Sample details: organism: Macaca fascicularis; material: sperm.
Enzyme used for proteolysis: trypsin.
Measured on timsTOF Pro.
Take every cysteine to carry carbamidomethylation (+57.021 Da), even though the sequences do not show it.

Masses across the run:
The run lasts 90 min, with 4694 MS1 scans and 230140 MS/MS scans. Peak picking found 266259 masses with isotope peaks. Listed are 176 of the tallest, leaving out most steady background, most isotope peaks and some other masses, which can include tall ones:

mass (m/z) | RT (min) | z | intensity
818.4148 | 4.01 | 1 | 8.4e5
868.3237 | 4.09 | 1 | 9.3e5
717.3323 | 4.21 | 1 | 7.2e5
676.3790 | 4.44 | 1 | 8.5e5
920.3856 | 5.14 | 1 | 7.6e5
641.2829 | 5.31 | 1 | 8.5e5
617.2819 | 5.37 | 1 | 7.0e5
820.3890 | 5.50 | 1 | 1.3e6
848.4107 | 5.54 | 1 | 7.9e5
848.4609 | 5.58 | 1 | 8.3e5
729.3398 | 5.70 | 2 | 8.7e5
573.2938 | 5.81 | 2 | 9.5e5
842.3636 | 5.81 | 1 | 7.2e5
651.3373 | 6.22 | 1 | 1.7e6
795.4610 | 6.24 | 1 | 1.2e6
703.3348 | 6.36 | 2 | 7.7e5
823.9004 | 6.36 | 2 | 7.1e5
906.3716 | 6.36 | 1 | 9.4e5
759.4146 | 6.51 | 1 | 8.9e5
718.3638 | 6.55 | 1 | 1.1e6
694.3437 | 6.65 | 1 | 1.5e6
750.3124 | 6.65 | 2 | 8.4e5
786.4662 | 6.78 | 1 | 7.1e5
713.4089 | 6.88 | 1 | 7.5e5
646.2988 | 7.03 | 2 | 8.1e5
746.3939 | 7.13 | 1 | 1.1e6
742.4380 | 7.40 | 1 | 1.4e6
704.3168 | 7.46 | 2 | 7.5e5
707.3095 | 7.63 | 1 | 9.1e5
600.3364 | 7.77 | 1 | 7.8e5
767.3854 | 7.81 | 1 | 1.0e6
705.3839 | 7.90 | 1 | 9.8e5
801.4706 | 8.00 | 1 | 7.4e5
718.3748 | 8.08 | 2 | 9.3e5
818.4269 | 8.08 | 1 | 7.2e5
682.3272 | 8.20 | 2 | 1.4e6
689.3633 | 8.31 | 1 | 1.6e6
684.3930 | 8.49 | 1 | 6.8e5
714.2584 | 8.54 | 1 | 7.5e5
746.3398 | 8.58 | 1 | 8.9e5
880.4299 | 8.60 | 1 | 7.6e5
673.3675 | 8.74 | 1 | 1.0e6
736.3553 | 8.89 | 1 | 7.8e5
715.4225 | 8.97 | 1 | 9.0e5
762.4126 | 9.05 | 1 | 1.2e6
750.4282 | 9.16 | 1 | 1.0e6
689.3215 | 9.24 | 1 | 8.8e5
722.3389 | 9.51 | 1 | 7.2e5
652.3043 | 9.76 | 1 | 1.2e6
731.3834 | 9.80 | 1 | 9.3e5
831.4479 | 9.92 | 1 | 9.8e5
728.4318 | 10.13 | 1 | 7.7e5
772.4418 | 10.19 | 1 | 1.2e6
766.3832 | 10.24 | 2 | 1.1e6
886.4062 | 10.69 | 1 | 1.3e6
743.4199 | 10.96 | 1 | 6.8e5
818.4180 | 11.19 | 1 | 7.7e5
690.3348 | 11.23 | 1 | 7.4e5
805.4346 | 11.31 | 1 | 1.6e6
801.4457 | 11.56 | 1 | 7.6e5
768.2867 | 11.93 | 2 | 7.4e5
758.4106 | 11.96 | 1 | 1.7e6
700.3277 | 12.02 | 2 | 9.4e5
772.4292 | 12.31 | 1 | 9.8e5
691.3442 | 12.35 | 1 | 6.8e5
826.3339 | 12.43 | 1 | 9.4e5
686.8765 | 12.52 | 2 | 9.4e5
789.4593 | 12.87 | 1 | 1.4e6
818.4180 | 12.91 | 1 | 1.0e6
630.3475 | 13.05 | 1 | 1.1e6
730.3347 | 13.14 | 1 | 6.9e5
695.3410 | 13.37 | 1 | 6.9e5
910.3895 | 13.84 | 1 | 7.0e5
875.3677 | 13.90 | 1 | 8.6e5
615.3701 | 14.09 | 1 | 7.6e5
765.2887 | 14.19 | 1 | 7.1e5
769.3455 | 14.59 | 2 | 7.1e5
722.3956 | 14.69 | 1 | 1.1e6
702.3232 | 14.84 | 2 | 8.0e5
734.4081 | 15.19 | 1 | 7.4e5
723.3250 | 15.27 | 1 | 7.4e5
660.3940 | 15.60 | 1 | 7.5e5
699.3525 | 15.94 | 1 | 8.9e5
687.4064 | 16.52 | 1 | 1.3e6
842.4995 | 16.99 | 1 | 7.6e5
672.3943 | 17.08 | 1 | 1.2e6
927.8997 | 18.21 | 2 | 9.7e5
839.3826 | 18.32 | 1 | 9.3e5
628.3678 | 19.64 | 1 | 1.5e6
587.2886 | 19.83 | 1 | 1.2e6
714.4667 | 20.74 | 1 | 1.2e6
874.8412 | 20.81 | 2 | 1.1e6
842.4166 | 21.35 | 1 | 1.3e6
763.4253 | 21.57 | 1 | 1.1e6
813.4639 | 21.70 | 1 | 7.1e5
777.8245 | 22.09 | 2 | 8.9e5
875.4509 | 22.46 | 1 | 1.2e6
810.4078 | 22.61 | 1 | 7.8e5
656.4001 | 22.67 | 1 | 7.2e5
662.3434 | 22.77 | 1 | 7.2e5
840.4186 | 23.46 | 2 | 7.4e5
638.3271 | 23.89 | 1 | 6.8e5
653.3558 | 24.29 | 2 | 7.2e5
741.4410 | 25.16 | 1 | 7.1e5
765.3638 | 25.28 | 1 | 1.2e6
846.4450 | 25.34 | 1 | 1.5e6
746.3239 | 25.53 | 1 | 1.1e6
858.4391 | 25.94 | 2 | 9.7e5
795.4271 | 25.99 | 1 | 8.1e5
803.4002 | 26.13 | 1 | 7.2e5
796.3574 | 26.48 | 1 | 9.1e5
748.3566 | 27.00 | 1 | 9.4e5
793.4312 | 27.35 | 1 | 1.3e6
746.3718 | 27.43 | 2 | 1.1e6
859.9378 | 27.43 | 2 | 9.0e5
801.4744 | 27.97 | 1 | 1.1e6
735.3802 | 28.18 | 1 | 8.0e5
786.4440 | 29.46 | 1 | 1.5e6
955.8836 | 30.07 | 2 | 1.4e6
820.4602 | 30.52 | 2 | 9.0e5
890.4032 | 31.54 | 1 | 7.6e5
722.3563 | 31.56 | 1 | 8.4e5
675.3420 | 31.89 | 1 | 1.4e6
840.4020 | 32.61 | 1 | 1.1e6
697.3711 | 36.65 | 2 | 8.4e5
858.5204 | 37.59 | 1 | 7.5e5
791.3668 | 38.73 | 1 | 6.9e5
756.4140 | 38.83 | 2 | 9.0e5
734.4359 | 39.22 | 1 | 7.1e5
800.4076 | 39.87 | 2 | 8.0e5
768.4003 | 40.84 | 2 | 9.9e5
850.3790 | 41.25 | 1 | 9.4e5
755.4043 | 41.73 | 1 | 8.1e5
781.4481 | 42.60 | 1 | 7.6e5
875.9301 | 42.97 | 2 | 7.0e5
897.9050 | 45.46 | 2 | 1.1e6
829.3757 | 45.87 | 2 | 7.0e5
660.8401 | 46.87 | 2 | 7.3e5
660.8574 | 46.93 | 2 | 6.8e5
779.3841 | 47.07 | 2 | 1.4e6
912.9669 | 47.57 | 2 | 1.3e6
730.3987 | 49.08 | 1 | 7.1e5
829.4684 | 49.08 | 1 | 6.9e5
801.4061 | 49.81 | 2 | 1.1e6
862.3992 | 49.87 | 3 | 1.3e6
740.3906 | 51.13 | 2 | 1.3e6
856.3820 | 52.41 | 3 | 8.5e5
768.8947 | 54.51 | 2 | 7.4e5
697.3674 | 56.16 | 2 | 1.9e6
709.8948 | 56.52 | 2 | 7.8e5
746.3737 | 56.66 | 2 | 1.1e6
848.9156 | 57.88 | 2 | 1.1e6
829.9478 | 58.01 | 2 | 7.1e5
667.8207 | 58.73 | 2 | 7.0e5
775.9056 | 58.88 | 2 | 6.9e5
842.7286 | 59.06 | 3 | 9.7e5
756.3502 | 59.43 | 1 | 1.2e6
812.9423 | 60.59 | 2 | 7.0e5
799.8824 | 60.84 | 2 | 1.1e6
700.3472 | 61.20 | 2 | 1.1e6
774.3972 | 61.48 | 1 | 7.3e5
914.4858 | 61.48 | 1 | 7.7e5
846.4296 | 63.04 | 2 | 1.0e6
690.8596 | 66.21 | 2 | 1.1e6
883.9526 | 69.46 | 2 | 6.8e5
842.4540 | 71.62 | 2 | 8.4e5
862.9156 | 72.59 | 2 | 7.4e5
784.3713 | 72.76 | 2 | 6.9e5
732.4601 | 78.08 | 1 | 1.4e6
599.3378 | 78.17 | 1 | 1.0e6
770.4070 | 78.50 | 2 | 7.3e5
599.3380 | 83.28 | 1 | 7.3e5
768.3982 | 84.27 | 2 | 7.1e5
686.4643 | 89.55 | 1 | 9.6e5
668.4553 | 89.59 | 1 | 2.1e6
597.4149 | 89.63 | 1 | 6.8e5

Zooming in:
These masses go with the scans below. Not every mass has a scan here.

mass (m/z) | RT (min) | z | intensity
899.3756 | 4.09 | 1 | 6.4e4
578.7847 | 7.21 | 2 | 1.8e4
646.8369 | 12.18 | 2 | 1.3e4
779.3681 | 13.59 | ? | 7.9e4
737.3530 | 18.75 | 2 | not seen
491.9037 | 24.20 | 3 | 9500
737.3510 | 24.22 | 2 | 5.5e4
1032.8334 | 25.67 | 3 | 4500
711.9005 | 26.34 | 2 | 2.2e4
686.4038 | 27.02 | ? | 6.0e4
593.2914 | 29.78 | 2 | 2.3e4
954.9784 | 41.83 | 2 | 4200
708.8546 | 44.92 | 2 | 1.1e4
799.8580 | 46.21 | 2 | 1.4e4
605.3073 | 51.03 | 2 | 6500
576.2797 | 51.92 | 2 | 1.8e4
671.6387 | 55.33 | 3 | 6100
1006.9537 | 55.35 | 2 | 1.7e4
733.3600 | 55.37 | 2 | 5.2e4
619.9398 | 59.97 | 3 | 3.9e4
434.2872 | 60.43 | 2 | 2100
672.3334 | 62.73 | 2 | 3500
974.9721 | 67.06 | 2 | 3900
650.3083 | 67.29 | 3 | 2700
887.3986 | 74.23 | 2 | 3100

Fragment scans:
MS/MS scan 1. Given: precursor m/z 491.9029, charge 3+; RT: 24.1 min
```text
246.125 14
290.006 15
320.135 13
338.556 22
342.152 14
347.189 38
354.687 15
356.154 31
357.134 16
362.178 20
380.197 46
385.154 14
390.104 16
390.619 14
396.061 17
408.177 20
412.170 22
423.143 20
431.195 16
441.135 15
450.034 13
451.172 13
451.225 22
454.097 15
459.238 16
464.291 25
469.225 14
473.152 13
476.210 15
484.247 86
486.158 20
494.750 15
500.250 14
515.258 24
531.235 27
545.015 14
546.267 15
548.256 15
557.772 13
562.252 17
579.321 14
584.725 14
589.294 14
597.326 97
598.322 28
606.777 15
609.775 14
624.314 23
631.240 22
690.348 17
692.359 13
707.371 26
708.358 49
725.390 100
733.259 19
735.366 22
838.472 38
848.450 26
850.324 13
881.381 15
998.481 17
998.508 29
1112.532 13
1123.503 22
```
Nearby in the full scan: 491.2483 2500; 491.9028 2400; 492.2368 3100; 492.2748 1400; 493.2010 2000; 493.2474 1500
Peak assignments:
347.189  y_3 +EAK
484.247  y_4 +H
597.326  y_5 +L
725.390  y_6 +Q
838.472  y_7 +L
998.508  y_8 +C
1112.532  y_9 +N
476.210  b_4
579.321  y_5-H2O
707.371  y_6-H2O
708.358  y_6-NH3
354.687  y_6-NH3++
548.256  y_9-NH3++
390.104  int. DNC
451.225  int. LHEA
515.258  int. CLQL
Best candidate: FVDNCLQLHEAK - 0.99

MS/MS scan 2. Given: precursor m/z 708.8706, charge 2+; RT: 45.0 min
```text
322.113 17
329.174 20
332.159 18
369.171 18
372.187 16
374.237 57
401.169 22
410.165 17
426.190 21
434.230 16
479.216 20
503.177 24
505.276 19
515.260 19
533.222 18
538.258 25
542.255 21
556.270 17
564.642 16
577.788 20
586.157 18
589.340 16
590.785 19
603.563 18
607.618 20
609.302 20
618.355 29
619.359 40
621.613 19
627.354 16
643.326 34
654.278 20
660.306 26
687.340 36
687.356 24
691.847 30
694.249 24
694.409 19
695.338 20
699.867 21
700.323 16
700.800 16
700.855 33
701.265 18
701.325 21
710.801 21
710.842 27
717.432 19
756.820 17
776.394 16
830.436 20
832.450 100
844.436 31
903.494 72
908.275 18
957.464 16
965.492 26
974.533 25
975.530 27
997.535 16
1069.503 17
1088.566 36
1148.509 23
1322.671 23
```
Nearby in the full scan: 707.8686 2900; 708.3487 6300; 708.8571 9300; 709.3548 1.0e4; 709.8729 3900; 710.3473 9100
Peak assignments:
374.237  y_4
505.276  y_5 +M
618.355  y_6 +I
717.432  y_7 +V
832.450  y_8 +D
903.494  y_9 +A
974.533  y_10 +A
1088.566  y_11 +N
329.174  b_3 +INT
700.323  b_7
643.326  y_13-H2O++
426.190  b_4-NH3
699.867  parent-H2O++
975.530  y_10 M+1
Best candidate: INTNAADVIMGVAK - 0.99

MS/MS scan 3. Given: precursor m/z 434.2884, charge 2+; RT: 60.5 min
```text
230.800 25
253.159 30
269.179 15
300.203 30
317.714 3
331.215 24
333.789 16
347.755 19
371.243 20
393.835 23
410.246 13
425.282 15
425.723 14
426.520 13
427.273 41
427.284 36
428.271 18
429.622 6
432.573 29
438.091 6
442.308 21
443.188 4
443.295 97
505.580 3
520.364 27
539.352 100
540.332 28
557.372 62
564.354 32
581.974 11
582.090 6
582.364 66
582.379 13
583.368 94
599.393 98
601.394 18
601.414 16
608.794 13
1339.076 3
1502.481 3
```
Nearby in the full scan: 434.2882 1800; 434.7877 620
Peak assignments: nothing assigned
Best candidate: no peptide assigned

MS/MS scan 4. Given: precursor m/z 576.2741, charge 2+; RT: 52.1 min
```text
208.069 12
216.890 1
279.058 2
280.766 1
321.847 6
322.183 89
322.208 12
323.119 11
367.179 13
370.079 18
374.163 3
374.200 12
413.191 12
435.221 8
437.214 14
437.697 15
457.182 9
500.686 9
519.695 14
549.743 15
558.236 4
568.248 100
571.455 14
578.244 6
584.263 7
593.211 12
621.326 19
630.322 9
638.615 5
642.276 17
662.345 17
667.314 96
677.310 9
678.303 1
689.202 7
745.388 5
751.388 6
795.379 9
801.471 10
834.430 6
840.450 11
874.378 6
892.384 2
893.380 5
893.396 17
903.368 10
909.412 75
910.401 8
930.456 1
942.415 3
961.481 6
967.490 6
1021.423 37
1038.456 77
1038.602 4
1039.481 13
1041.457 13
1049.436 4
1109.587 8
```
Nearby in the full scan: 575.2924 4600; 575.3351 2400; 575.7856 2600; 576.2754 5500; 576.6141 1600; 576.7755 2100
Peak assignments:
322.183  y_2 +FR
437.214  y_3 +D
568.248  y_4 +M
667.314  y_5 +V
795.379  y_6 +Q
909.412  y_7 +N
1038.456  y_8 +E
892.384  y_7-NH3
1021.423  y_8-NH3
Best candidate: IENQVMDFR - 0.99

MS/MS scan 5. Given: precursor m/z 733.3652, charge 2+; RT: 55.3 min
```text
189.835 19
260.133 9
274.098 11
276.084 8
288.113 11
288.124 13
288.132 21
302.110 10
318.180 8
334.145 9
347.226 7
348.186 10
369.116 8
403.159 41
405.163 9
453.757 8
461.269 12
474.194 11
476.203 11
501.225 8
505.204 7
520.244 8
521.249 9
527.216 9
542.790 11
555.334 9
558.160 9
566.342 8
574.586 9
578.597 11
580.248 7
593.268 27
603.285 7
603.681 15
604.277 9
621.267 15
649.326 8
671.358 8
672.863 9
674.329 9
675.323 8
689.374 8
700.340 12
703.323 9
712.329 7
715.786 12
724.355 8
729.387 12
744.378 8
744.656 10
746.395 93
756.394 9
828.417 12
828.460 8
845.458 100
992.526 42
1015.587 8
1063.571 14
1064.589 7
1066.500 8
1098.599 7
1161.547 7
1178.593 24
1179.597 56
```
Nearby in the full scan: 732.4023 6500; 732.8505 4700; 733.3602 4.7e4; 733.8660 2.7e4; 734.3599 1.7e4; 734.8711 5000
Peak assignments:
347.226  y_3 +TVK
461.269  y_4 +N
689.374  y_6 +LD
746.395  y_7 +G
845.458  y_8 +V
992.526  y_9 +F
1063.571  y_10 +A
1178.593  y_11 +D
288.132  b_2 +TW
403.159  b_3 +D
474.194  b_4 +A
621.267  b_5 +F
671.358  y_6-H2O
729.387  y_7-NH3
1161.547  y_11-NH3
674.329  y_12-NH3++
260.133  a_2
593.268  a_5
724.355  parent-H2O++
302.110  int. WD
318.180  int. AFV
Best candidate: TWDAFVGLDNTVK - 0.99

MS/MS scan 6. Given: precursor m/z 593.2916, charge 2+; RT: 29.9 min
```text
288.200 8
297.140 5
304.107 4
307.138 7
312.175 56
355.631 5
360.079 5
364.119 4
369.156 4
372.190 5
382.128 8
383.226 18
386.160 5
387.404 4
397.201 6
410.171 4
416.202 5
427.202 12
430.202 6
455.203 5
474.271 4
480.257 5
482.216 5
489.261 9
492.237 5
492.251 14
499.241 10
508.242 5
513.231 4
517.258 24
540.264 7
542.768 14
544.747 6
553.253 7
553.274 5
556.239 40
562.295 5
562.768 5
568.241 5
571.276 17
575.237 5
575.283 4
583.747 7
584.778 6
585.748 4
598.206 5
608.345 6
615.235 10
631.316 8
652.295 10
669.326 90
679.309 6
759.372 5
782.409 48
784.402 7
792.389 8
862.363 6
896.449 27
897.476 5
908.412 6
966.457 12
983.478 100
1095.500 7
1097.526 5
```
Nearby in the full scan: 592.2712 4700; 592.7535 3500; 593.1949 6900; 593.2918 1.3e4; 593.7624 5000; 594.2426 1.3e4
Peak assignments:
312.175  y_2 +HR
427.202  y_3 +D
556.239  y_4 +E
669.326  y_5 +I
782.409  y_6 +L
896.449  y_7 +N
983.478  y_8 +S
542.768  y_9++ +T
517.258  b_5
410.171  y_3-NH3
652.295  y_5-NH3
966.457  y_8-NH3
386.160  b_4-H2O
489.261  a_5
584.778  parent-NH3++
Best candidate: TTSNLIEDHR - 0.99

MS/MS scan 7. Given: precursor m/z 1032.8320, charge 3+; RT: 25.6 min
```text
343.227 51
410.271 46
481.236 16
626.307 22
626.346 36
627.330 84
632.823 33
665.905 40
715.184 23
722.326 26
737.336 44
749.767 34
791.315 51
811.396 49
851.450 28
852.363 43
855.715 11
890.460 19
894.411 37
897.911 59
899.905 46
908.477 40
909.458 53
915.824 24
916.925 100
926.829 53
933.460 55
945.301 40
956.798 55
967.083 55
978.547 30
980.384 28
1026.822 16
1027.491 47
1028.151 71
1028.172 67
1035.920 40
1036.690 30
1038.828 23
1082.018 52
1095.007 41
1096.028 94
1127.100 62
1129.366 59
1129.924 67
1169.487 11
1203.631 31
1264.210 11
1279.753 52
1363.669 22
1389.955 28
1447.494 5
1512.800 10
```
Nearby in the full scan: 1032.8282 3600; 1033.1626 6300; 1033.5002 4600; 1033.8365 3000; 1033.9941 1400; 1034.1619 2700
Peak assignments:
343.227  y_3 +VPK
626.346  y_6 +PGE
851.450  y_9 +PGA
632.823  y_14++
410.271  b_4
908.477  b_9
1203.631  b_12 +PPT
916.925  b_19++
1095.007  b_23++
890.460  b_9-H2O
1026.822  parent-H2O+++
Best candidate: ALKPSAPNEPPTTGDPDGSPTTGGPGAPGEVPK - 0.90

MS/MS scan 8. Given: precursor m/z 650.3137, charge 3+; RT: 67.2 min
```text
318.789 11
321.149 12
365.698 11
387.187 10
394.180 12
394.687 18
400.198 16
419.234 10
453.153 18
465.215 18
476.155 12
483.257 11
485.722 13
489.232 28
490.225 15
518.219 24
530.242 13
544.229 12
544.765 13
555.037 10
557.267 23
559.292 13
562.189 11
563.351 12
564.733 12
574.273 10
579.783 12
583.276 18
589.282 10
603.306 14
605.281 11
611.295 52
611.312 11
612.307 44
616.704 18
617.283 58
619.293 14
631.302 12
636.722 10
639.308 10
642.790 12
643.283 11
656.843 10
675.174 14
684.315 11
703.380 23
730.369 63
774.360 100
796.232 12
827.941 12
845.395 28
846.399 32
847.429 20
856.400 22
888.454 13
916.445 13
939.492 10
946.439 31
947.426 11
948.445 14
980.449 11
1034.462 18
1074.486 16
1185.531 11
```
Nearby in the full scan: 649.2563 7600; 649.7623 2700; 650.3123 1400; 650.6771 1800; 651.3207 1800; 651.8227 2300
Peak assignments:
611.295  y_5
774.360  y_6 +Y
845.395  y_7 +A
946.439  y_8 +T
489.232  b_4
617.283  b_5 +Q
730.369  b_6 +L
916.445  b_7 +W
465.215  y_8-NH3++
888.454  a_7
518.219  int. PYEQ
557.267  int. EQLW
631.302  int. PYEQL
Best candidate: VPYEQLWSTAYEFSTK - 0.99

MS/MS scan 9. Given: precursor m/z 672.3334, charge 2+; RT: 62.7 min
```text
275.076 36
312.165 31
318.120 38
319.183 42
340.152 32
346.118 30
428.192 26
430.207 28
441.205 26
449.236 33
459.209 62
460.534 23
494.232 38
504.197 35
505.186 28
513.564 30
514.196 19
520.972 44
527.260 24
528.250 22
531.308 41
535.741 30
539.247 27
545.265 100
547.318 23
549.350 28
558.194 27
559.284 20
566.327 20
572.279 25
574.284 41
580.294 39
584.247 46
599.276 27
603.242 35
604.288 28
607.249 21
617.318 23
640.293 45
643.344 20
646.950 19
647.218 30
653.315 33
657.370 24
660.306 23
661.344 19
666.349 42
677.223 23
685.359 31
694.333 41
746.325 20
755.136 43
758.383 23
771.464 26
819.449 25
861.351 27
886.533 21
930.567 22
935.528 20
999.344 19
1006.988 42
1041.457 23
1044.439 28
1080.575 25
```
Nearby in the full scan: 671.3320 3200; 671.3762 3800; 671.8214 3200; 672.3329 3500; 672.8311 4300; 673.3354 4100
Peak assignments:
545.265  y_5
275.076  b_2 +NC
346.118  b_3 +A
459.209  b_4 +I
572.279  b_5 +L
685.359  b_6 +I
528.250  y_5-NH3
318.120  a_3
657.370  a_6
Best candidate: NCAILINPQGPF - 0.98

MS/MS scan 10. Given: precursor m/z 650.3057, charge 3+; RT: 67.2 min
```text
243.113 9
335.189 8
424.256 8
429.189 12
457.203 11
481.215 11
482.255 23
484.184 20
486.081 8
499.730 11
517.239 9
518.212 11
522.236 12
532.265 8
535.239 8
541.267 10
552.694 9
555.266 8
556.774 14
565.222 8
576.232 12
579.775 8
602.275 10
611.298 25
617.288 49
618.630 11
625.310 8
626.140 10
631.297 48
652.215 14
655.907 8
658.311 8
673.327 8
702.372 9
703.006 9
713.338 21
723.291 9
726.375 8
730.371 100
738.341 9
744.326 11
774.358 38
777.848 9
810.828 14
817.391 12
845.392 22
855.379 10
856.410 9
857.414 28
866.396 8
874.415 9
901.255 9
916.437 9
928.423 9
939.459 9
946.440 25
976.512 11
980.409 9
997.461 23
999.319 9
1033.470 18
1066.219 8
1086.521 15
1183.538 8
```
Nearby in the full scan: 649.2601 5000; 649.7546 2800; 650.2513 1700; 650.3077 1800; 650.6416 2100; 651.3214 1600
Same precursor as scan 8 and at about the same time. The peaks in common include scan 8's b_5, b_6, b_7, y_5, y_6, y_7 and y_8.
Peak assignments:
335.189  y_3 +STK
482.255  y_4 +F
611.298  y_5 +E
774.358  y_6 +Y
845.392  y_7 +A
946.440  y_8 +T
1033.470  y_9 +S
517.239  y_9++
617.288  b_5
730.371  b_6 +L
916.437  b_7 +W
928.423  y_8-H2O
658.311  y_11-NH3++
713.338  b_6-NH3
1086.521  b_9-H2O
702.372  a_6
Best candidate: VPYEQLWSTAYEFSTK - 0.99

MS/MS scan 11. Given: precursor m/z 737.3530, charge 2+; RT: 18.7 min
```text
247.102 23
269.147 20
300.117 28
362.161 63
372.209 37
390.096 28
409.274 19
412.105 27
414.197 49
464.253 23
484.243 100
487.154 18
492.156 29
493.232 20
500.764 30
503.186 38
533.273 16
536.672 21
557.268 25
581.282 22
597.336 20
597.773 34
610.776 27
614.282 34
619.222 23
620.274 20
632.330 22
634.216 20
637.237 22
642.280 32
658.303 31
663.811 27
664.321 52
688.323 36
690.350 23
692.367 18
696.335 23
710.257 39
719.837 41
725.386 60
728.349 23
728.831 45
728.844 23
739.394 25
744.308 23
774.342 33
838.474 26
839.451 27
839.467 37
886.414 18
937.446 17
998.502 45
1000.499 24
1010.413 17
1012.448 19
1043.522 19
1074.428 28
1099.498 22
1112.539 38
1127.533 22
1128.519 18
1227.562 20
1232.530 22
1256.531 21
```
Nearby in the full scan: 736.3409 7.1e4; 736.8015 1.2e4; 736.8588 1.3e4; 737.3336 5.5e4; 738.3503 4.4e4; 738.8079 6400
The same neutral mass as scan 1, in a different charge state, but 5 min earlier. Shared peaks include that scan's y_4, y_5, y_6, y_7, y_8 and y_9.
Peak assignments:
484.243  y_4
597.336  y_5 +L
725.386  y_6 +Q
838.474  y_7 +L
998.502  y_8 +C
1112.539  y_9 +N
1227.562  y_10 +D
614.282  y_10++
663.811  y_11++ +V
362.161  b_3 +FVD
1127.533  b_9
664.321  b_11++ +EA
619.222  b_5-NH3
620.274  b_10-NH3++
728.349  parent-H2O++
728.844  parent-NH3++
503.186  int. DNCL
Best candidate: FVDNCLQLHEAK - 0.99

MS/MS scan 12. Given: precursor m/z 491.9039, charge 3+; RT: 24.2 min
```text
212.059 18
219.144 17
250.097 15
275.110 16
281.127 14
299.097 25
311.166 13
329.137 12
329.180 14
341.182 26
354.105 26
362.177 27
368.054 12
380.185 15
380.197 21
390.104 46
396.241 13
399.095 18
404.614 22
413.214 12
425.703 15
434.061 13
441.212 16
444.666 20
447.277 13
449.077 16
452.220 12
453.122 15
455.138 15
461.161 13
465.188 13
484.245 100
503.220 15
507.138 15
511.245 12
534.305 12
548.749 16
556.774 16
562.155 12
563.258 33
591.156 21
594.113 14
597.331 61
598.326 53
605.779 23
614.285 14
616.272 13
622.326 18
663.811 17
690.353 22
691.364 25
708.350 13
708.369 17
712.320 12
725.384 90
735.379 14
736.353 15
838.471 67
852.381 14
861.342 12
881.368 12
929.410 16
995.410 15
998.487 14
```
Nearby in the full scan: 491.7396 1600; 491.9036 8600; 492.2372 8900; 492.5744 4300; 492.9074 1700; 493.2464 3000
Same neutral mass as scan 11, at another charge, but 5 min later. The peaks in common include that scan's y_4, y_5, y_6, y_7, y_8, y_10++ and y_11++.
Peak assignments:
484.245  y_4
597.331  y_5 +L
725.384  y_6 +Q
838.471  y_7 +L
998.487  y_8 +C
556.774  y_9++ +N
614.285  y_10++ +D
663.811  y_11++ +V
362.177  b_3 +FVD
329.180  y_3-H2O
708.369  y_6-NH3
605.779  y_10-NH3++
219.144  a_2
390.104  int. DNC
Best candidate: FVDNCLQLHEAK - 0.99

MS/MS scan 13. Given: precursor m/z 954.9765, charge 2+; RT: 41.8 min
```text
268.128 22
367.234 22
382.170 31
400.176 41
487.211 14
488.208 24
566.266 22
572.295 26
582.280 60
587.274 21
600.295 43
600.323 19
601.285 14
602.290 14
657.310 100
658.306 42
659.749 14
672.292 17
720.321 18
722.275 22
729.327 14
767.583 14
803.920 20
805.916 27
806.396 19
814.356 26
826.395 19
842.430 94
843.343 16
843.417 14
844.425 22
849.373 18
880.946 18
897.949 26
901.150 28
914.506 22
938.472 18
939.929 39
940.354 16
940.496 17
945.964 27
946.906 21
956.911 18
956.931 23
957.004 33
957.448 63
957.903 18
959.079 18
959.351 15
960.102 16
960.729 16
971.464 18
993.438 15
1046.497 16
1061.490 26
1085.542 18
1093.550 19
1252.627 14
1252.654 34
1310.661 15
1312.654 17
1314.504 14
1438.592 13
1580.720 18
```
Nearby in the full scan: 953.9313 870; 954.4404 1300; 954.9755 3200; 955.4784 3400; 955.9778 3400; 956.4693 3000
Peak assignments:
842.430  y_7
971.464  y_8 +E
1252.654  y_11 +PAL
805.916  y_15++
897.949  y_17++ +PS
400.176  b_4
487.211  b_5 +S
600.295  b_6 +L
657.310  b_7 +G
938.472  b_10 +PAL
382.170  b_4-H2O
582.280  b_6-H2O
572.295  a_6
945.964  parent-H2O++
Best candidate: NPSTSLGPALEPEEVVNR - 0.90

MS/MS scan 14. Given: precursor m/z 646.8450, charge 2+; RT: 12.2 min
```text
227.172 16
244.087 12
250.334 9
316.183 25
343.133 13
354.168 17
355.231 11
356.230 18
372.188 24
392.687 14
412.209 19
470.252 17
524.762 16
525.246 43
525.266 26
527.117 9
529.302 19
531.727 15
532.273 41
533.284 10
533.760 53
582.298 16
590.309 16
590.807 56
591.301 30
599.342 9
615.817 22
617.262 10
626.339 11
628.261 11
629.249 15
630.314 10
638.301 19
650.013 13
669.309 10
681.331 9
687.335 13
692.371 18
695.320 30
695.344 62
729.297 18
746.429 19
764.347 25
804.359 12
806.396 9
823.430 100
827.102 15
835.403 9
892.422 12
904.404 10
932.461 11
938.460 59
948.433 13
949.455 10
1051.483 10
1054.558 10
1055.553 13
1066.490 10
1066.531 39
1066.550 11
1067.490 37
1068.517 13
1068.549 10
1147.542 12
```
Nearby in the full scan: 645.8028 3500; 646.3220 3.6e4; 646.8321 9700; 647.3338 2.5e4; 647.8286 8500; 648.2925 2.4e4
Peak assignments:
532.273  y_4
695.344  y_5 +Y
823.430  y_6 +K
938.460  y_7 +D
1066.531  y_8 +Q
533.760  y_8++
590.309  y_9++ +I
227.172  b_2 +LI
355.231  b_3 +Q
470.252  b_4 +D
806.396  y_6-NH3
524.762  y_8-H2O++
525.246  y_8-NH3++
Best candidate: LIQDKYQQTR - 0.99

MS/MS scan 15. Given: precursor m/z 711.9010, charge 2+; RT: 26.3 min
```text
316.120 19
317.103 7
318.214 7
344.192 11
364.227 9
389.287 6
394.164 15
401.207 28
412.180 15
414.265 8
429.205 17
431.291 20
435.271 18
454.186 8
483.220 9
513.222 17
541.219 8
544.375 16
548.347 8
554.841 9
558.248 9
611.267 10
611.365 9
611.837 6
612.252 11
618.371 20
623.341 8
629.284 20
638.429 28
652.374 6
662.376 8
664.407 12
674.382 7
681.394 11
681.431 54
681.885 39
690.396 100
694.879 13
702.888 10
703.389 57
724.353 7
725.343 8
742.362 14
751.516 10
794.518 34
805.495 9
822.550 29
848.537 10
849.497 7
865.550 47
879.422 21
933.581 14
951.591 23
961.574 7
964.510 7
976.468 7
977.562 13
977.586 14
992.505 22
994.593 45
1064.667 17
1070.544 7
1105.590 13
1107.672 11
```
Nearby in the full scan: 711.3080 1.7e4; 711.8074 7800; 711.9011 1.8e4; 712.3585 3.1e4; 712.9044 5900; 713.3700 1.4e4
Peak assignments:
318.214  y_2 +K(+43.01)K
431.291  y_3 +I
544.375  y_4 +I
681.431  y_5 +H
794.518  y_6 +I
865.550  y_7 +A
994.593  y_8 +E
1107.672  y_9 +L
611.365  y_10++ +N
316.120  b_4
429.205  b_5 +L
558.248  b_6 +E
629.284  b_7 +A
742.362  b_8 +I
879.422  b_9 +H
992.505  b_10 +I
1105.590  b_11 +I
414.265  y_3-NH3
664.407  y_5-NH3
848.537  y_7-NH3
977.586  y_8-NH3
674.382  y_12-H2O++
412.180  b_5-NH3
541.219  b_6-NH3
611.267  b_7-H2O
612.252  b_7-NH3
724.353  b_8-H2O
725.343  b_8-NH3
401.207  a_5
964.510  a_10
702.888  parent-H2O++
703.389  parent-NH3++
Best candidate: GSGNLEAIHIIK(+43.01)K - 0.85

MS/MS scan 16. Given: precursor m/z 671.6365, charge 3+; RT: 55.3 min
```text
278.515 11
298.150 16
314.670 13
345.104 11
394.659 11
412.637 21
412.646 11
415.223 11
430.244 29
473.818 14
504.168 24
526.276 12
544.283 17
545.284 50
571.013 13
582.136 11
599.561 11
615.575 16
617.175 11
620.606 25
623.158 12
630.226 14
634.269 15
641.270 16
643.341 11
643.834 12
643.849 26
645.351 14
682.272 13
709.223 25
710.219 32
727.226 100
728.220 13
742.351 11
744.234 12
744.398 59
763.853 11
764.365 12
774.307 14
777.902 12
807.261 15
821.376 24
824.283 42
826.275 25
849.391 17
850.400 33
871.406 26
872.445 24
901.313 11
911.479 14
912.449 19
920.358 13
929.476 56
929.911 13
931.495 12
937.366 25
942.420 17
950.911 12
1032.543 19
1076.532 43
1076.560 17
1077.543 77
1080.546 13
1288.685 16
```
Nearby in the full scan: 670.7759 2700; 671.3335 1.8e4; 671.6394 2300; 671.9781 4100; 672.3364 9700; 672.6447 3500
Peak assignments:
430.244  y_3 +PWK
544.283  y_4 +N
643.341  y_5 +V
744.398  y_6 +T
872.445  y_7 +Q
929.476  y_8 +G
1076.560  y_9 +F
643.849  y_11++ +PL
727.226  b_6
824.283  b_7 +P
937.366  b_8 +L
526.276  y_4-H2O
911.479  y_8-H2O
912.449  y_8-NH3
709.223  b_6-H2O
807.261  b_7-NH3
Best candidate: SYDCSNPLFGQTVNPWK - 0.90

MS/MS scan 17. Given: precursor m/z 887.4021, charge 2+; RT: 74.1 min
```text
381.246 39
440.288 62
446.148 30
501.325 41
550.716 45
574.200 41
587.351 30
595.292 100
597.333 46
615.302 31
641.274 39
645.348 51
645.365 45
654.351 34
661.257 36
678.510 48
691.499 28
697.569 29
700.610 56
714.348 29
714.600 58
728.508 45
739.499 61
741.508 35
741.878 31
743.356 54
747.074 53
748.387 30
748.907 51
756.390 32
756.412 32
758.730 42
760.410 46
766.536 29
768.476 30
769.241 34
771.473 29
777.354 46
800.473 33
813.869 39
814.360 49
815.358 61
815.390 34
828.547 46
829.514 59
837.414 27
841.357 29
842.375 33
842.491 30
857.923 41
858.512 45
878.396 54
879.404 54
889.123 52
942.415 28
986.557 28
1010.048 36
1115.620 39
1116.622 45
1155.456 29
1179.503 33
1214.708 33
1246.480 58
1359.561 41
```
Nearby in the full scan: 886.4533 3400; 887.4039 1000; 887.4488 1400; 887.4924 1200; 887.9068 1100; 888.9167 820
Peak assignments:
595.292  y_4
841.357  y_6 +MD
942.415  y_7 +T
1246.480  y_10 +SGC
1359.561  y_11 +I
813.869  y_14++ +PGL
1179.503  b_11
597.333  b_6-H2O
654.351  b_7-H2O
878.396  parent-H2O++
Best candidate: FPGLISGCTMDWFSR - 0.90

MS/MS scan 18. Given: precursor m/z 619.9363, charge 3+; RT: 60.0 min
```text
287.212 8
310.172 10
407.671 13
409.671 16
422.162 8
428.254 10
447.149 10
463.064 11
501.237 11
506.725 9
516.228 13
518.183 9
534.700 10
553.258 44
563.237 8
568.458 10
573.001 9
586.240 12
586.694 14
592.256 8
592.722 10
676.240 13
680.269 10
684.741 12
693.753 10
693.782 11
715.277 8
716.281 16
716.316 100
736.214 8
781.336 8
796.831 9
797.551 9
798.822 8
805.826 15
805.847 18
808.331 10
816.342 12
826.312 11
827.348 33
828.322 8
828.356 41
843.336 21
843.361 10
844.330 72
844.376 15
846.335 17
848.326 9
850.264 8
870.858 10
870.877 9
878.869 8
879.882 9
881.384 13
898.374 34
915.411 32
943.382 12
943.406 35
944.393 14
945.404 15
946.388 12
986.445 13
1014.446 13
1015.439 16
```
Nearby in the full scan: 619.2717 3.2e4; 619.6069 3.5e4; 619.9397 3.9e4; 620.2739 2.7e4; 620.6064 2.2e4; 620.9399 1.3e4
Peak assignments:
1015.439  y_13
843.361  b_9
Best candidate: MEQPGAAASGAGGGSGEPGGGR - 0.40

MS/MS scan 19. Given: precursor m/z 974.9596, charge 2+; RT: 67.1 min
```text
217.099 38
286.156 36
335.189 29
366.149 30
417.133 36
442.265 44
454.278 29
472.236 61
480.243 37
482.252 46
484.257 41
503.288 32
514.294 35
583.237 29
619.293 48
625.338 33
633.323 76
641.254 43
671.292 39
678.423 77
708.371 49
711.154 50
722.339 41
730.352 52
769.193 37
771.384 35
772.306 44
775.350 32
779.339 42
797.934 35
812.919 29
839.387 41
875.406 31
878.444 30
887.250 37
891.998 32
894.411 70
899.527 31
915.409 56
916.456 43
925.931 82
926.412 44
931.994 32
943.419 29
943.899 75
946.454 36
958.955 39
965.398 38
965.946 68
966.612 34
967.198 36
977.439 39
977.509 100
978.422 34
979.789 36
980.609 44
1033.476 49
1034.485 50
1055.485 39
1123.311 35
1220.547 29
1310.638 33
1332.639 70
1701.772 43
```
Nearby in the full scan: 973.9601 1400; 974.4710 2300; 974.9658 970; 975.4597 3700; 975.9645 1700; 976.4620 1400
Same neutral mass as scan 10, at another charge and at about the same time. Recurring here: that scan's b_7, y_3, y_4, y_8 and y_9.
Peak assignments:
335.189  y_3 +STK
482.252  y_4 +F
946.454  y_8
1033.476  y_9 +S
1332.639  y_11 +LW
916.456  b_7
1701.772  b_14
722.339  y_12-NH3++
965.946  parent-H2O++
1034.485  y_9 M+1
Best candidate: VPYEQLWSTAYEFSTK - 0.90

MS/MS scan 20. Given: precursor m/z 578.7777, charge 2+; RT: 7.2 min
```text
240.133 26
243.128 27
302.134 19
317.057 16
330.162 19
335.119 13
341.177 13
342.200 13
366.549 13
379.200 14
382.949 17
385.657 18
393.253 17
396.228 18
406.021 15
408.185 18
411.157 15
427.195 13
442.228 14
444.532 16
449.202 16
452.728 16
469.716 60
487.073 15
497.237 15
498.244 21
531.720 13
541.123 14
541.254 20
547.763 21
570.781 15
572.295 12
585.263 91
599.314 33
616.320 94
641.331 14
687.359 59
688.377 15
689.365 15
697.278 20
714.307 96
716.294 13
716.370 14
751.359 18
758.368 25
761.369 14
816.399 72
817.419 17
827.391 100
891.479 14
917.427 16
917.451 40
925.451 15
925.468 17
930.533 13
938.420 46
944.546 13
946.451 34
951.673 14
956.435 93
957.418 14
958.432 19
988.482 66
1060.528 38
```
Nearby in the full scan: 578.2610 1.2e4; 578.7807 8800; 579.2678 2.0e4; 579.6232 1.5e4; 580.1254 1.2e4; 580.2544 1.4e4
Peak assignments:
498.244  y_4
585.263  y_5 +S
714.307  y_6 +E
827.391  y_7 +L
956.435  y_8 +E
330.162  b_3 +SLE
572.295  b_5 +LE
697.278  y_6-NH3
938.420  y_8-H2O
469.716  y_8-H2O++
411.157  int. SHAD
Best candidate: SLELESHADR - 0.98

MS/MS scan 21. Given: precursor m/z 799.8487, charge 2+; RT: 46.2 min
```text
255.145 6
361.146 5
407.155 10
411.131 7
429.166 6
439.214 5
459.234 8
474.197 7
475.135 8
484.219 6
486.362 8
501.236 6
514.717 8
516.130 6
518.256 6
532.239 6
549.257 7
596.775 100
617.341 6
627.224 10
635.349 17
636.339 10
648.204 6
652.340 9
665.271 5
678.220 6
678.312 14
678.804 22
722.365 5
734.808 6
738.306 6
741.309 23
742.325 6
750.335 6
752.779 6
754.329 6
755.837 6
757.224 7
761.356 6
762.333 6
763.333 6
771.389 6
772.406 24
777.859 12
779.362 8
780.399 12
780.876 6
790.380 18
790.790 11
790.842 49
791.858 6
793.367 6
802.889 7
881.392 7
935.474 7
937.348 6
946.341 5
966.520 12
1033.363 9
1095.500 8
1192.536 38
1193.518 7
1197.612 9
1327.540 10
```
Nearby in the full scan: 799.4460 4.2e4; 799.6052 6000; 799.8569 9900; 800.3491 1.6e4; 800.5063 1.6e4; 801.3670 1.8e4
Peak assignments:
635.349  y_5
772.406  y_6 +H
935.474  y_7 +Y
1095.500  y_8 +C
596.775  y_9++ +P
678.312  y_10++ +Y
407.155  b_3 +ENY
1327.540  b_10
255.145  y_2-NH3
617.341  y_5-H2O
459.234  y_7-H2O++
946.341  b_7-H2O
790.842  parent-H2O++
Best candidate: ENYPCYHSYLPR - 0.99

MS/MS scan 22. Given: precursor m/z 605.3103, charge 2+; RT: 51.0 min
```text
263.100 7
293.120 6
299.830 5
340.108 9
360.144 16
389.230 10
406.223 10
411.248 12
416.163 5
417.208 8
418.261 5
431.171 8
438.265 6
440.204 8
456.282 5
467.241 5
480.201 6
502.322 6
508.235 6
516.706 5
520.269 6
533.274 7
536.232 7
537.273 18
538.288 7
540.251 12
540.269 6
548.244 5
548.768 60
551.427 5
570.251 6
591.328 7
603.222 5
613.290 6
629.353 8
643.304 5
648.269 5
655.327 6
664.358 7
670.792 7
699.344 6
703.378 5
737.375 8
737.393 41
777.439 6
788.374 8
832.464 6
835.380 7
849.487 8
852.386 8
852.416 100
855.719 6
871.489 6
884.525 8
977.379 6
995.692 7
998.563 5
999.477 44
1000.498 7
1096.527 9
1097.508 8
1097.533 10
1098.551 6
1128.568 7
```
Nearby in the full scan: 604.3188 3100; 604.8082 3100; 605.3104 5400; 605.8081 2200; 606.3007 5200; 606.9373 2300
Peak assignments:
537.273  y_4
737.393  y_6 +SL
852.416  y_7 +D
999.477  y_8 +F
1096.527  y_9 +P
548.768  y_9++
835.380  y_7-NH3
540.251  y_9-NH3++
263.100  int. FD
1097.533  y_9 M+1
Best candidate: LPFDSLNTFR - 0.99

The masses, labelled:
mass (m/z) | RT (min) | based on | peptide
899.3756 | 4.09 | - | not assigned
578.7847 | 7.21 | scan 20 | SLELESHADR
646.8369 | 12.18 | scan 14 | LIQDKYQQTR
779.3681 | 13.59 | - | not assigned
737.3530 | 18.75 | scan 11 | FVDNCLQLHEAK
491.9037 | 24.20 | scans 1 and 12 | FVDNCLQLHEAK
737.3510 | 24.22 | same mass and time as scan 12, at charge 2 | FVDNCLQLHEAK
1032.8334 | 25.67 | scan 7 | ALKPSAPNEPPTTGDPDGSPTTGGPGAPGEVPK
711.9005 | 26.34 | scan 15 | GSGNLEAIHIIK(+43.01)K
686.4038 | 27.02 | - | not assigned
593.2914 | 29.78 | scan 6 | TTSNLIEDHR
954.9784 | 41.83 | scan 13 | NPSTSLGPALEPEEVVNR
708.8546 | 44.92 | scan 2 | INTNAADVIMGVAK
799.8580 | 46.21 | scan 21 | ENYPCYHSYLPR
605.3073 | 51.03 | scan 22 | LPFDSLNTFR
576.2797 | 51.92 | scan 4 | IENQVMDFR
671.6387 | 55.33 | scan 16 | SYDCSNPLFGQTVNPWK
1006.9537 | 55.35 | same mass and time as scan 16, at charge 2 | SYDCSNPLFGQTVNPWK
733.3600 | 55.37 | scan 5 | TWDAFVGLDNTVK
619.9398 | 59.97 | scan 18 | MEQPGAAASGAGGGSGEPGGGR (only a guess)
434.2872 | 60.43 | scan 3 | not assigned
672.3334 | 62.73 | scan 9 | NCAILINPQGPF
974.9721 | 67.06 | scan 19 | VPYEQLWSTAYEFSTK
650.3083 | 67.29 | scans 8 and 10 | VPYEQLWSTAYEFSTK
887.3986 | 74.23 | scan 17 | FPGLISGCTMDWFSR